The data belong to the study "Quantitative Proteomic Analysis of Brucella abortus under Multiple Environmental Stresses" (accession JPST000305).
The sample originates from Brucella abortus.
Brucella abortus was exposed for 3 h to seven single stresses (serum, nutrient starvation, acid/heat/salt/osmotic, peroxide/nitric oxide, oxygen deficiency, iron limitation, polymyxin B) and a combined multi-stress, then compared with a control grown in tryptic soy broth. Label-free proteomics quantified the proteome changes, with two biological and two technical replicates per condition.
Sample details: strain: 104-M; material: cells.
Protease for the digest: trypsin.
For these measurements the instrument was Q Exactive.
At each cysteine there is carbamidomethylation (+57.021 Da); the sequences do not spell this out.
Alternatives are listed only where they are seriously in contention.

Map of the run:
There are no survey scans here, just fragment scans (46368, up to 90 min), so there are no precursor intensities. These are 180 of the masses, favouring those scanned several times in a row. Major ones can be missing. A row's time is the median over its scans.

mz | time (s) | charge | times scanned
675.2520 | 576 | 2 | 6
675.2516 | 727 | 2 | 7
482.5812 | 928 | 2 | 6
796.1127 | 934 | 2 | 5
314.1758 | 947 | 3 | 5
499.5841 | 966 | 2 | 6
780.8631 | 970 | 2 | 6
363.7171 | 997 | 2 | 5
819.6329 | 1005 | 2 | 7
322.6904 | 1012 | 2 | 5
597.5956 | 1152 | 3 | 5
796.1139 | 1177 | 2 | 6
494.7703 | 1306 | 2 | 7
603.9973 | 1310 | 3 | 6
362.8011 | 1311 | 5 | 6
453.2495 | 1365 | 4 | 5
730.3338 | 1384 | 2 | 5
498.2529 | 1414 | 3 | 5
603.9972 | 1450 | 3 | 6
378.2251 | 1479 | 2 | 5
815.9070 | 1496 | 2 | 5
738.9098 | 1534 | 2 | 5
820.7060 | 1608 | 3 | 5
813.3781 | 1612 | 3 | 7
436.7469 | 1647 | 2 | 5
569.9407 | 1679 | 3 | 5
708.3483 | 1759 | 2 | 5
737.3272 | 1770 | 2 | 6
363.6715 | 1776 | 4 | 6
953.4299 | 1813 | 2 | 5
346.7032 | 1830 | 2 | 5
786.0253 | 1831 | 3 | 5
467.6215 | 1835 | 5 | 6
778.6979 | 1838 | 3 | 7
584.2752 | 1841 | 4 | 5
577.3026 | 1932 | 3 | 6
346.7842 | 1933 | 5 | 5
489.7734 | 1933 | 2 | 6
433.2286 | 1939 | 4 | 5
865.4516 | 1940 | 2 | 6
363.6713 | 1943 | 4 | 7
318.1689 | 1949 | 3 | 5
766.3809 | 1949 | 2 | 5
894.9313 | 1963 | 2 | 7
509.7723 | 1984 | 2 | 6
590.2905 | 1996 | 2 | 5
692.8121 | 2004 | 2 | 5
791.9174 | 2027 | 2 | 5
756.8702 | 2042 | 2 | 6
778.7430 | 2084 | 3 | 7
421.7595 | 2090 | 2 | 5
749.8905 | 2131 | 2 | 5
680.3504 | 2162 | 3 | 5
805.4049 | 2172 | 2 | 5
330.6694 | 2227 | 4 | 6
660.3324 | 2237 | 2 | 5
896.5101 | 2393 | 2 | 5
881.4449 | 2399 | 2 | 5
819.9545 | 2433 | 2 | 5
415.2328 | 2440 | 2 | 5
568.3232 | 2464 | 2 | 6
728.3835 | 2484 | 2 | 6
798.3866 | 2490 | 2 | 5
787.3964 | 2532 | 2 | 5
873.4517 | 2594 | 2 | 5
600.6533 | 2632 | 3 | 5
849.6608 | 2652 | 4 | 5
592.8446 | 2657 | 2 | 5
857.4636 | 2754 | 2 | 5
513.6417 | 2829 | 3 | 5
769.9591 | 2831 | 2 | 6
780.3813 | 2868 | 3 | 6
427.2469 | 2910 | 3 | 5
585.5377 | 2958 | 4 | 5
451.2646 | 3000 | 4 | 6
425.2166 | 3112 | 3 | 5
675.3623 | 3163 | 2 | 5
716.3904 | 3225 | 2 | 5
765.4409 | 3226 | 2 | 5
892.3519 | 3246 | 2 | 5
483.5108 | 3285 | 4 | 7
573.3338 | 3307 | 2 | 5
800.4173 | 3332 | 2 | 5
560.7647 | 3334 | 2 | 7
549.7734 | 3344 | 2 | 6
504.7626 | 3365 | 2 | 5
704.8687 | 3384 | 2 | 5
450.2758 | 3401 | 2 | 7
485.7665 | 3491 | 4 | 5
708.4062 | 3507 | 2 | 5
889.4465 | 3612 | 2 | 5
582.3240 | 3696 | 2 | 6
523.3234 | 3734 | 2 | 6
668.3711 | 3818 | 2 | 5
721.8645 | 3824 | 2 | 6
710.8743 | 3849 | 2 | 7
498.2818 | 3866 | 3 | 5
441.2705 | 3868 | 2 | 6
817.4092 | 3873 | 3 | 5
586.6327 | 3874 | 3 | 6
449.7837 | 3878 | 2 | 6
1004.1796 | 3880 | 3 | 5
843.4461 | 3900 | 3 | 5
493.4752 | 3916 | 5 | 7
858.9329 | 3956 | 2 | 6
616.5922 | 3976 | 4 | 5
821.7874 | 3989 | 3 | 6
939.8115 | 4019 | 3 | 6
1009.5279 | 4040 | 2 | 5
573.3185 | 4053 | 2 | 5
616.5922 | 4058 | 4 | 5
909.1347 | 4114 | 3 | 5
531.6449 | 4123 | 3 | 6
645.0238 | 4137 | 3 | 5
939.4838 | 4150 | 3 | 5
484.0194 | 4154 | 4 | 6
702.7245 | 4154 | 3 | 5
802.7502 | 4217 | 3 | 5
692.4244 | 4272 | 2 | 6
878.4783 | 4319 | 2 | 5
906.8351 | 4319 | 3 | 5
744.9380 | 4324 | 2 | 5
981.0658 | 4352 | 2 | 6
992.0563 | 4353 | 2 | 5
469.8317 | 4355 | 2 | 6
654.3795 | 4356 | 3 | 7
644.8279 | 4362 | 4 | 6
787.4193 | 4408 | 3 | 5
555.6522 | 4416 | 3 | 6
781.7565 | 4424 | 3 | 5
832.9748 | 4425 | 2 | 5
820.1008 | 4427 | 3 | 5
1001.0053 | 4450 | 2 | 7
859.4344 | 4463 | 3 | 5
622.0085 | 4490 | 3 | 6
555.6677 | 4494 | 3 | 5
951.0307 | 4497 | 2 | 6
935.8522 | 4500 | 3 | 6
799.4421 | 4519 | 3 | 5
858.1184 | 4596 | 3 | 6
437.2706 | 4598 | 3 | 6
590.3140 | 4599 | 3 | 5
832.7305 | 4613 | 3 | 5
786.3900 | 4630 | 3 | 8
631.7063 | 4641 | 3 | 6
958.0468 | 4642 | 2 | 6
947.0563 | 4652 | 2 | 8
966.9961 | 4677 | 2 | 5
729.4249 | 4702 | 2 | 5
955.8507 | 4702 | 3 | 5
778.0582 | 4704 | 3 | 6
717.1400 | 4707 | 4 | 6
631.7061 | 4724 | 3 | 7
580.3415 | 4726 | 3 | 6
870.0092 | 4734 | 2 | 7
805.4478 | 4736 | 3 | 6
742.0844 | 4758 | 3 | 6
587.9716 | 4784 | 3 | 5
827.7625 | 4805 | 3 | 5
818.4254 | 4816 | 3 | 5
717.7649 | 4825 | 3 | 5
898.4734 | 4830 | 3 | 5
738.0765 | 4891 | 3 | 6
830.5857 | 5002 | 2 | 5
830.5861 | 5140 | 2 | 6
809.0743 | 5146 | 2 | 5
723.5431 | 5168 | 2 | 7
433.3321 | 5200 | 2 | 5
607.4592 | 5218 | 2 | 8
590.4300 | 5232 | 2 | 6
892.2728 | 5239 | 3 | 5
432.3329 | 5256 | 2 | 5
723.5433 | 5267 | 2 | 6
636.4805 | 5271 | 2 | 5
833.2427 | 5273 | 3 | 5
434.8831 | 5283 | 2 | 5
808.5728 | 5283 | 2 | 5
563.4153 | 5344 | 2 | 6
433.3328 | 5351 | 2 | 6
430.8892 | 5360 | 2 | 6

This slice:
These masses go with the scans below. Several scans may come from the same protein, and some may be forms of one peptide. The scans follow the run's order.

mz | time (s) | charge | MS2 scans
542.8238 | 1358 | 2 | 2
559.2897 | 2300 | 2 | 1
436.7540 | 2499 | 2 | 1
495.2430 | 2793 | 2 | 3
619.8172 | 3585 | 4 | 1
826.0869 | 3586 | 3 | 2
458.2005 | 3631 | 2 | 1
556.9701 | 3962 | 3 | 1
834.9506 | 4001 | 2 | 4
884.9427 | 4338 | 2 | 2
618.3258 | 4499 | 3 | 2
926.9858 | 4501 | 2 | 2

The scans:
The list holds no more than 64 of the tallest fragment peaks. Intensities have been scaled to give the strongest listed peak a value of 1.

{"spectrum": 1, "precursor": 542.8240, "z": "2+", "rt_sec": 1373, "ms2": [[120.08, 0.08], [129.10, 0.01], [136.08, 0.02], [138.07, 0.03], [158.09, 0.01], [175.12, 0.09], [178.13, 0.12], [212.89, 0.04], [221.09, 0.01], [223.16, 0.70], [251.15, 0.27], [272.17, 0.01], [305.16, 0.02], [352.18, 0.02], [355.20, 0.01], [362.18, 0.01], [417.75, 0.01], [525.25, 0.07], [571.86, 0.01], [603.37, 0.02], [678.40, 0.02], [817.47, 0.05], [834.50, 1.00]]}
Ions assigned:
175.12	y1
834.50	y8
417.75	y8(2+)
251.15	b2
158.09	y1-NH3
352.18	y3-NH3
817.47	y8-NH3
223.16	a2
Peptide call: HIPGVIVHGR (confidence 60%)
Source protein: Proline iminopeptidase (pip, Q57F44), if the peptide is right

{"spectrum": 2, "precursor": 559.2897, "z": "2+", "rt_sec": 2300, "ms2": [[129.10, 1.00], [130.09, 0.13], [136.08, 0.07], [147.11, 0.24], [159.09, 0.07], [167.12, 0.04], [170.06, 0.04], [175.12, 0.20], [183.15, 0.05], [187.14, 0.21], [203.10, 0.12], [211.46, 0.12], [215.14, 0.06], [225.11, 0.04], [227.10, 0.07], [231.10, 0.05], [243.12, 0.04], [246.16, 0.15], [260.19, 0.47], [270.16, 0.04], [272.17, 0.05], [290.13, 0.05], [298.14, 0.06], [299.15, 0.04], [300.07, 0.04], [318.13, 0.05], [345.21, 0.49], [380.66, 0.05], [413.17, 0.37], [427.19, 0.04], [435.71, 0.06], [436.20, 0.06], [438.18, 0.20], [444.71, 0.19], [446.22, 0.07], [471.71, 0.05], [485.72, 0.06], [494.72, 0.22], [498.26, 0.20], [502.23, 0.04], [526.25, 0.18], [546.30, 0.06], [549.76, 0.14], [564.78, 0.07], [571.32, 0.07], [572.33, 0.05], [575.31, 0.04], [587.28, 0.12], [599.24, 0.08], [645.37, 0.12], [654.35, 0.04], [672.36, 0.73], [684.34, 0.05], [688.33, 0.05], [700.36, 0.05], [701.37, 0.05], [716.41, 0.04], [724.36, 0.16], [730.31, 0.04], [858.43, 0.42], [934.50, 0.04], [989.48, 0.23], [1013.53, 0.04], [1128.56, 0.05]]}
Ions assigned:
147.11	y1
575.31	y5
672.36	y6
858.43	y7
989.48	y8
446.22	b3
129.10	y1-H2O
130.09	y1-NH3
654.35	y6-H2O
243.12	b2-NH3
526.25	b4-NH3
298.14	internal-PEA
413.17	internal-PEAD
159.09	imm(W)
Peptide call: KMWPEADLK (confidence 99%)
Source protein: Proline iminopeptidase (pip, Q57F44)

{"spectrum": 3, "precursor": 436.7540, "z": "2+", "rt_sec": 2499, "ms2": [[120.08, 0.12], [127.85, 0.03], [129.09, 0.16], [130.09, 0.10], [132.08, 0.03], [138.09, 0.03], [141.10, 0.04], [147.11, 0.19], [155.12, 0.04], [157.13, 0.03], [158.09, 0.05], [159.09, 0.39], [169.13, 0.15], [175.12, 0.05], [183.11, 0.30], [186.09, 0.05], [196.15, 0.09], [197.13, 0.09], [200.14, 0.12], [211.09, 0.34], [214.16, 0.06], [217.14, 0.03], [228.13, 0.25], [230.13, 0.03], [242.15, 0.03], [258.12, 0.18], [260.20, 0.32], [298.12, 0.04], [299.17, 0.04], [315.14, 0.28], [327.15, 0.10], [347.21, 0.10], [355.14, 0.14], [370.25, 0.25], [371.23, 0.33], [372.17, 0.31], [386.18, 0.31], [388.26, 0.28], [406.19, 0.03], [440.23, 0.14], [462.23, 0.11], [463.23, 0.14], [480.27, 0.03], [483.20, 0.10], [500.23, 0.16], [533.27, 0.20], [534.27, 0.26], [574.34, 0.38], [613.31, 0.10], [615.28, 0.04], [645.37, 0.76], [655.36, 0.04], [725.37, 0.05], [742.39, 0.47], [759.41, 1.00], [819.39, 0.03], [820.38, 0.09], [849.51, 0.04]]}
Ions assigned:
147.11	y1
260.20	y2
388.26	y3
574.34	y4
645.37	y5
759.41	y6
228.13	b2
299.17	b3
613.31	b5
130.09	y1-NH3
370.25	y3-H2O
371.23	y3-NH3
742.39	y6-NH3
200.14	a2
158.09	internal-NA-CO
186.09	internal-NA
214.16	internal-QL-CO
230.13	internal-AW-CO
242.15	internal-QL
258.12	internal-AW
315.14	internal-WQ
386.18	internal-AWQ
500.23	internal-NAWQ
159.09	imm(W)
Peptide call: INAWQLK (confidence 99%)
Source protein: Proline iminopeptidase (pip, Q57F44)

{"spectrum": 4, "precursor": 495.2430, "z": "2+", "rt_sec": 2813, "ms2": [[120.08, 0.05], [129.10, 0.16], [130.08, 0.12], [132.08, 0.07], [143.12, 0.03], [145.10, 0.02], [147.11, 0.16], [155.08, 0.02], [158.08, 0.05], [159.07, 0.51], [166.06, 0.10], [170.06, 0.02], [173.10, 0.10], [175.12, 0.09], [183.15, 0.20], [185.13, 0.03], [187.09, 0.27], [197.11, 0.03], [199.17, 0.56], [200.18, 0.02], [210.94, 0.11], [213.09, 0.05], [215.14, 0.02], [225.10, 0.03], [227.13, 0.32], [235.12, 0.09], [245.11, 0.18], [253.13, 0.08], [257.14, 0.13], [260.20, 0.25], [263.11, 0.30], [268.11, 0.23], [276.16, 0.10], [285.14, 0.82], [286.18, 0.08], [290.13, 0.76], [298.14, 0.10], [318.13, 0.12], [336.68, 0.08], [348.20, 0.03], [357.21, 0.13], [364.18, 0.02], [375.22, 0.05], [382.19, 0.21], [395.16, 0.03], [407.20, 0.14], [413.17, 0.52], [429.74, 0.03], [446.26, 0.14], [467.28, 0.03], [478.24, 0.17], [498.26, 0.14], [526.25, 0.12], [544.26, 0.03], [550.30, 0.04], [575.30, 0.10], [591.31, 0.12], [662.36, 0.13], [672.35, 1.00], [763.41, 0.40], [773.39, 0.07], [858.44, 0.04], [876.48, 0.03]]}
Compared with scan 2, this peptide measures about 128.09 Da lighter. Shared peaks include scan 2's y1, y5, y6 and y7. Moved by the same mass: scan 2's b3 to 318.13 (b2 here).
Ions assigned:
147.11	y1
260.20	y2
375.22	y3
446.26	y4
575.30	y5
672.35	y6
336.68	y6(2+)
858.44	y7
318.13	b2
129.10	y1-H2O
357.21	y3-H2O
290.13	a2
298.14	internal-PEA
413.17	internal-PEAD
526.25	internal-PEADL
Peptide call: MWPEADLK (confidence 99%)
Source protein: Proline iminopeptidase (pip, Q57F44)
Likely also present: LLTALAMEK [z=2] - y2 276.16, y3 407.20, y4 478.24, y5 591.31, y6 662.36, y7 763.41, y8 876.48

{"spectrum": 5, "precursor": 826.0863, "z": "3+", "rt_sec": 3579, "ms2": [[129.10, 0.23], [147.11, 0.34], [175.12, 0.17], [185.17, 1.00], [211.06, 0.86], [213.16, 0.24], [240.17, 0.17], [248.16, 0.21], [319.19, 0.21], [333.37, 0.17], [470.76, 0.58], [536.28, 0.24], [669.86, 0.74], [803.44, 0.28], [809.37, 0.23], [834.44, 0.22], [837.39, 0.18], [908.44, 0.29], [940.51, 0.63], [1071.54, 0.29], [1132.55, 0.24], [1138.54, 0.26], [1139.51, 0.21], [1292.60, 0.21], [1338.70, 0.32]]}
Ions assigned:
147.11	y1
248.16	y2
319.19	y3
803.44	y7
940.51	y8
470.76	y8(2+)
1071.54	y9
536.28	y9(2+)
1338.70	y12
669.86	y12(2+)
834.44	y15(2+)
1132.55	y21(2+)
213.16	b2
809.37	b8
908.44	b9
1138.54	b11
1292.60	b13
837.39	b16(2+)
129.10	y1-H2O
185.17	a2
Peptide call: IVEDSGHAVTEPGIMHELIEATK (confidence 99%)
Source protein: Proline iminopeptidase (pip, Q57F44)

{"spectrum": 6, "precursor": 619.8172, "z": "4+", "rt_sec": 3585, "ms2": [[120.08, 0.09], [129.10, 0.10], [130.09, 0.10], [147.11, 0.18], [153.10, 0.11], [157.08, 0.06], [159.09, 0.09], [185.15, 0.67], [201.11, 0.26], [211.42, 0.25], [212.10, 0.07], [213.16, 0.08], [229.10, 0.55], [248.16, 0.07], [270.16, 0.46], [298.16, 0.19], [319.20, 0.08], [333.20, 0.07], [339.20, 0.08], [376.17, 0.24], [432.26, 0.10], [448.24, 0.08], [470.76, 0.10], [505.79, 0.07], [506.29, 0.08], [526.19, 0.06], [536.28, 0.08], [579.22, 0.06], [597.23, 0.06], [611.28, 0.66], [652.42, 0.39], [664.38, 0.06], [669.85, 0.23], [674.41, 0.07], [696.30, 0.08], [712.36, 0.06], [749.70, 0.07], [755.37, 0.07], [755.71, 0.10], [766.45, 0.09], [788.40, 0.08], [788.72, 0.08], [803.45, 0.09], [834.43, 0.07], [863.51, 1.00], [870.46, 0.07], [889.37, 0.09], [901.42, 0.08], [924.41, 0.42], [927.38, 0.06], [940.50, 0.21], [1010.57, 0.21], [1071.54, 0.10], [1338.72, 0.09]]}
The same neutral mass as scan 5, at another charge and at about the same time. The peaks in common include that scan's y7, y8, y8(2+), y9, y9(2+), y12, y12(2+) and y15(2+).
Ions assigned:
147.11	y1
248.16	y2
319.20	y3
448.24	y4
674.41	y6
803.45	y7
940.50	y8
470.76	y8(2+)
1071.54	y9
536.28	y9(2+)
1338.72	y12
669.85	y12(2+)
834.43	y15(2+)
712.36	y20(3+)
755.37	y21(3+)
788.40	y22(3+)
213.16	b2
129.10	y1-H2O
130.09	y1-NH3
755.71	y21(3+)+i
Peptide call: IVEDSGHAVTEPGIMHELIEATK (confidence 99%)
Source protein: Proline iminopeptidase (pip, Q57F44)

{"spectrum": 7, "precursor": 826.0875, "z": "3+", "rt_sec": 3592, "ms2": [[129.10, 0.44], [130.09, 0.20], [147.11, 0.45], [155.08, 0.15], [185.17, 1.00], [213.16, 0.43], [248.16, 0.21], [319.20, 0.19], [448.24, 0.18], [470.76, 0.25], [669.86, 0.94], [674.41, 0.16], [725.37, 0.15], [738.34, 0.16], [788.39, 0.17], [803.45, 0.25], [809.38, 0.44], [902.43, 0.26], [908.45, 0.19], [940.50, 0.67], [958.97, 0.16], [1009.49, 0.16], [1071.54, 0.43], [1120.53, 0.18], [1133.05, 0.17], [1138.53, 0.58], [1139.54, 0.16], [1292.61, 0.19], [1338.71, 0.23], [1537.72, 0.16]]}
The same neutral mass as scan 6, at another charge and at about the same time. Recurring here: scan 6's y6, y7, y8, y8(2+), y9, y12, y12(2+) and y22(3+).
Ions assigned:
147.11	y1
248.16	y2
319.20	y3
448.24	y4
674.41	y6
803.45	y7
940.50	y8
470.76	y8(2+)
1071.54	y9
1338.71	y12
669.86	y12(2+)
788.39	y22(3+)
213.16	b2
738.34	b7
809.38	b8
908.45	b9
1009.49	b10
1138.53	b11
1292.61	b13
129.10	y1-H2O
130.09	y1-NH3
725.37	y13-H2O(2+)
1120.53	b11-H2O
185.17	a2
155.08	internal-PG
Peptide call: IVEDSGHAVTEPGIMHELIEATK (confidence 99%)
Source protein: Proline iminopeptidase (pip, Q57F44)

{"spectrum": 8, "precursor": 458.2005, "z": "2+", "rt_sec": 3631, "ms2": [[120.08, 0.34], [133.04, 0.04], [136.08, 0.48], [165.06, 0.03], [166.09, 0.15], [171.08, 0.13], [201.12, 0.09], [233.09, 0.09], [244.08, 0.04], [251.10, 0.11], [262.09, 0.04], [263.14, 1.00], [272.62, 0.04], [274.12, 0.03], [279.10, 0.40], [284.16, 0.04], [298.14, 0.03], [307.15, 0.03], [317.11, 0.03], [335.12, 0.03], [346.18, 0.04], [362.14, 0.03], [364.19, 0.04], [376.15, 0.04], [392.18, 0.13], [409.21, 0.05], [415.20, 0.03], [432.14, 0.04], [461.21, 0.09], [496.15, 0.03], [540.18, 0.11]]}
Ions assigned:
166.09	y1
263.14	y2
364.19	y3
279.10	b2
392.18	b3
346.18	y3-H2O
251.10	a2
244.08	internal-CT-H2O
262.09	internal-CT
274.12	internal-IC
120.08	imm(F)
133.04	imm(C(cam))
136.08	imm(Y)
Peptide call: YDICTPF (confidence 95%)
Source protein: Proline iminopeptidase (pip, Q57F44)

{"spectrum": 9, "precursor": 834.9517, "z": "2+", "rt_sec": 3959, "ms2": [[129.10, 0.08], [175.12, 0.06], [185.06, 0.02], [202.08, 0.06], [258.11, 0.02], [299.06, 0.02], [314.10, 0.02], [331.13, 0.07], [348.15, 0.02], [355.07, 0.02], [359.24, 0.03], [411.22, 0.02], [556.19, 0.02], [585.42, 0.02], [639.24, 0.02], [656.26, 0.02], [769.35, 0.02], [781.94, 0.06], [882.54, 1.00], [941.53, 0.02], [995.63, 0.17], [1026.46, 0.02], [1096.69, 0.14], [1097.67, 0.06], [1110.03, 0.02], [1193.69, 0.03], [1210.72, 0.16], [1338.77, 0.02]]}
Ions assigned:
175.12	y1
359.24	y3
882.54	y8
995.63	y9
1210.72	y11
1338.77	y12
202.08	b2
331.13	b3
1193.69	y11-NH3
185.06	b2-NH3
314.10	b3-NH3
656.26	b6-H2O
769.35	b7-H2O
258.11	internal-EQ
411.22	internal-IPAE
Peptide call: SNEQNTIPAELLALR (confidence 99%)
Source protein: chorismate mutase (BruAb1_1804, Q57B64)

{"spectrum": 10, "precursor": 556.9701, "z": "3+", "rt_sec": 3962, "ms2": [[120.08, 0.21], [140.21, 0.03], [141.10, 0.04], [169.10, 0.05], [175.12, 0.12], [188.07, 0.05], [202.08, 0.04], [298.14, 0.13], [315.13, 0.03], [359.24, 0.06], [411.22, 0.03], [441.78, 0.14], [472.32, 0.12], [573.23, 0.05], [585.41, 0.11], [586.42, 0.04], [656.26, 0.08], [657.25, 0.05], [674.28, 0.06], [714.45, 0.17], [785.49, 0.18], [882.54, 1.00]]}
Same neutral mass as scan 9, in a different charge state and at about the same time. Shared peaks include that scan's b2, y1, y3 and y8.
Ions assigned:
175.12	y1
359.24	y3
472.32	y4
585.41	y5
714.45	y6
785.49	y7
882.54	y8
441.78	y8(2+)
202.08	b2
573.23	b5
674.28	b6
656.26	b6-H2O
657.25	b6-NH3
141.10	internal-PA-CO
169.10	internal-PA
298.14	internal-PAE
411.22	internal-IPAE
Peptide call: SNEQNTIPAELLALR (confidence 99%)
Source protein: chorismate mutase (BruAb1_1804, Q57B64)

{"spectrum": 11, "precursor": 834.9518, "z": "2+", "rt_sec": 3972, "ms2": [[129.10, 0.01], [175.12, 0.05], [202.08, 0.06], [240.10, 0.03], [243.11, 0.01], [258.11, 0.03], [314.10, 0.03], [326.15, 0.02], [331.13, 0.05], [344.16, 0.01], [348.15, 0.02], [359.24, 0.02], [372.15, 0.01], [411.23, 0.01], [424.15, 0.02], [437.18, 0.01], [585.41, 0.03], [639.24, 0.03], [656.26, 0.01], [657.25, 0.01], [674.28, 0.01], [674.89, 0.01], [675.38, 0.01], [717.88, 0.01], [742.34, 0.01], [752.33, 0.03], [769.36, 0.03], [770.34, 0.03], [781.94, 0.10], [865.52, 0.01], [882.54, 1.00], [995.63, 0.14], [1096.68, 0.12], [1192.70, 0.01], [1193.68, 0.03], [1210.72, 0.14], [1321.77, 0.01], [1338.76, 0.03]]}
Same precursor as scan 9 and at about the same time. Recurring here: scan 9's b2, b3, y1, y3, y8, y9 and y11.
Ions assigned:
175.12	y1
359.24	y3
585.41	y5
882.54	y8
995.63	y9
1096.68	y10
1210.72	y11
202.08	b2
331.13	b3
674.28	b6
865.52	y8-NH3
1193.68	y11-NH3
314.10	b3-NH3
656.26	b6-H2O
657.25	b6-NH3
769.36	b7-H2O
770.34	b7-NH3
240.10	internal-EQ-H2O
243.11	internal-QN
258.11	internal-EQ
326.15	internal-QNT-H2O
344.16	internal-QNT
372.15	internal-NEQ
411.23	internal-IPAE
Peptide call: SNEQNTIPAELLALR (confidence 99%)
Source protein: chorismate mutase (BruAb1_1804, Q57B64)

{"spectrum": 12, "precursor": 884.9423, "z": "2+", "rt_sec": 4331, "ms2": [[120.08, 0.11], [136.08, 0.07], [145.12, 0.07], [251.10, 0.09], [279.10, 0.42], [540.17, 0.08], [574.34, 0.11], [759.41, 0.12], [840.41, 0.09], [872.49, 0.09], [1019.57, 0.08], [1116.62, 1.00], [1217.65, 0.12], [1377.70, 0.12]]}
Compared with scan 8, the neutral mass is about 853.48 Da heavier. Shared peaks include that scan's b2. Moved by the same mass: that scan's y1 to 1019.57 (y8 here), y2 to 1116.62 (y9 here), y3 to 1217.65 (y10 here).
Ions assigned:
574.34	y4
759.41	y6
872.49	y7
1019.57	y8
1116.62	y9
1217.65	y10
1377.70	y11
279.10	b2
251.10	a2
120.08	imm(F)
136.08	imm(Y)
Peptide call: YDICTPFINAWQLK (confidence 99%)
Source protein: Proline iminopeptidase (pip, Q57F44)

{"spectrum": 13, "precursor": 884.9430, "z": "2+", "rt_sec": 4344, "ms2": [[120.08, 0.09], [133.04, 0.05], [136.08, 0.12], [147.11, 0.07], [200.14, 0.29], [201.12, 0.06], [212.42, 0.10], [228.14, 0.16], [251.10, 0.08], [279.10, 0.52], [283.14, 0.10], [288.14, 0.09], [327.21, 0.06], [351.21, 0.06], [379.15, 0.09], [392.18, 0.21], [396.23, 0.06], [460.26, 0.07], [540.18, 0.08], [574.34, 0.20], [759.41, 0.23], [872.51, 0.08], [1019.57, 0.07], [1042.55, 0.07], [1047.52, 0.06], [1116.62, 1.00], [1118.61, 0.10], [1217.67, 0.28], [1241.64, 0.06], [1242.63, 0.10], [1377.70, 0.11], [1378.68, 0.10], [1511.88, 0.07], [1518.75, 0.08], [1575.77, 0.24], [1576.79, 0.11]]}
Same precursor as scan 12 and at about the same time. Recurring here: that scan's b2, y4, y6, y7, y8, y9, y10 and y11.
Ions assigned:
147.11	y1
574.34	y4
759.41	y6
872.51	y7
1019.57	y8
1116.62	y9
1217.67	y10
1377.70	y11
279.10	b2
392.18	b3
251.10	a2
200.14	internal-IN-CO
228.14	internal-IN
120.08	imm(F)
133.04	imm(C(cam))
136.08	imm(Y)
Peptide call: YDICTPFINAWQLK (confidence 99%)
Source protein: Proline iminopeptidase (pip, Q57F44)

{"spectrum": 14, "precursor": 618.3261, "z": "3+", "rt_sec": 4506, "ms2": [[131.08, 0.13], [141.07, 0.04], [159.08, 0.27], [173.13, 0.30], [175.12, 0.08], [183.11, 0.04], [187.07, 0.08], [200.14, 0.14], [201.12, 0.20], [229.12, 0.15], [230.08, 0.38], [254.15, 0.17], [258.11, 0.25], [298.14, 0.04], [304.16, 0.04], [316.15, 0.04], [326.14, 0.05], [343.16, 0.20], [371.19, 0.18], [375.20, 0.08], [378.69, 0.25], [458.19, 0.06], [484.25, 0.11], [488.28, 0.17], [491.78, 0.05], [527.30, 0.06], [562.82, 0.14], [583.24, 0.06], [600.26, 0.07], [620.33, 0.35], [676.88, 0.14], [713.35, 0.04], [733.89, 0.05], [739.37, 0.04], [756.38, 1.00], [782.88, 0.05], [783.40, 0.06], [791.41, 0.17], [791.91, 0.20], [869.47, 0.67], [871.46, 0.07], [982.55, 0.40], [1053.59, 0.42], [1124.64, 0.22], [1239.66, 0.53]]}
Ions assigned:
175.12	y1
304.16	y2
375.20	y3
488.28	y4
756.38	y6
378.69	y6(2+)
869.47	y7
982.55	y8
491.78	y8(2+)
1053.59	y9
527.30	y9(2+)
1124.64	y10
562.82	y10(2+)
1239.66	y11
620.33	y11(2+)
676.88	y12(2+)
733.89	y13(2+)
791.41	y14(2+)
159.08	b2
739.37	y6-NH3
782.88	y14-NH3(2+)
141.07	b2-H2O
254.15	b3-H2O
131.08	a2
173.13	internal-SI-CO
183.11	internal-SI-H2O
187.07	internal-DA
201.12	internal-SI
229.12	internal-ID
230.08	internal-DN
258.11	internal-DAA
298.14	internal-SID-H2O
316.15	internal-SID
343.16	internal-IDN
371.19	internal-IDAA
458.19	internal-DNID
791.91	y14(2+)+i
Peptide call: ASIDNIDAALIHMLAER (confidence 99%)
Source protein: chorismate mutase (BruAb1_1804, Q57B64)

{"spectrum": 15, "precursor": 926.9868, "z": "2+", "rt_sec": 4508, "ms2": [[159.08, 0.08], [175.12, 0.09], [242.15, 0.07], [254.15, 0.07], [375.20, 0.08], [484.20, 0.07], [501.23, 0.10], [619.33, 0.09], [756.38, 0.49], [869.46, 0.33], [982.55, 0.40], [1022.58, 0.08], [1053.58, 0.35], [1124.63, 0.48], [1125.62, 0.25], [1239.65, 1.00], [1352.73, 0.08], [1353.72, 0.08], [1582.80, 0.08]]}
The same neutral mass as scan 14, at another charge and at about the same time. Recurring here: that scan's y1, y3, y6, y7, y8, y9, y10 and y11.
Ions assigned:
175.12	y1
375.20	y3
619.33	y5
756.38	y6
869.46	y7
982.55	y8
1053.58	y9
1124.63	y10
1239.65	y11
1352.73	y12
159.08	b2
501.23	b5
254.15	b3-H2O
484.20	b5-NH3
Peptide call: ASIDNIDAALIHMLAER (confidence 99%)
Source protein: chorismate mutase (BruAb1_1804, Q57B64)

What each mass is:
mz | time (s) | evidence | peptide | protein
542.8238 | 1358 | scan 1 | HIPGVIVHGR (uncertain) | pip, if the peptide is right
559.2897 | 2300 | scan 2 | KMWPEADLK | pip
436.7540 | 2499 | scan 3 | INAWQLK | pip
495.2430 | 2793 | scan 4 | MWPEADLK | pip
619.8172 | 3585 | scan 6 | IVEDSGHAVTEPGIMHELIEATK | pip
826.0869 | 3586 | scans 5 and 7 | IVEDSGHAVTEPGIMHELIEATK | pip
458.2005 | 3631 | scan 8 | YDICTPF | pip
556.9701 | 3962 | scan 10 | SNEQNTIPAELLALR | chorismate mutase (Q57B64)
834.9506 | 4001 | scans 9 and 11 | SNEQNTIPAELLALR | chorismate mutase (Q57B64)
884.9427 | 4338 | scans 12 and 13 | YDICTPFINAWQLK | pip
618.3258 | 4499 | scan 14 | ASIDNIDAALIHMLAER | chorismate mutase (Q57B64)
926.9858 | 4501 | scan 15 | ASIDNIDAALIHMLAER | chorismate mutase (Q57B64)

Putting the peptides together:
- Scans 2, 3, 4, 5, 6, 7, 8, 12 and 13: 6 peptides of Proline iminopeptidase (pip, Q57F44). These scans cover residues 267-312 of its 316 residues. Scan 1 may belong here too.
- Scans 9, 10, 11, 14 and 15: 2 peptides of chorismate mutase (BruAb1_1804, Q57B64). These scans cover residues 2-33 of its 104 residues.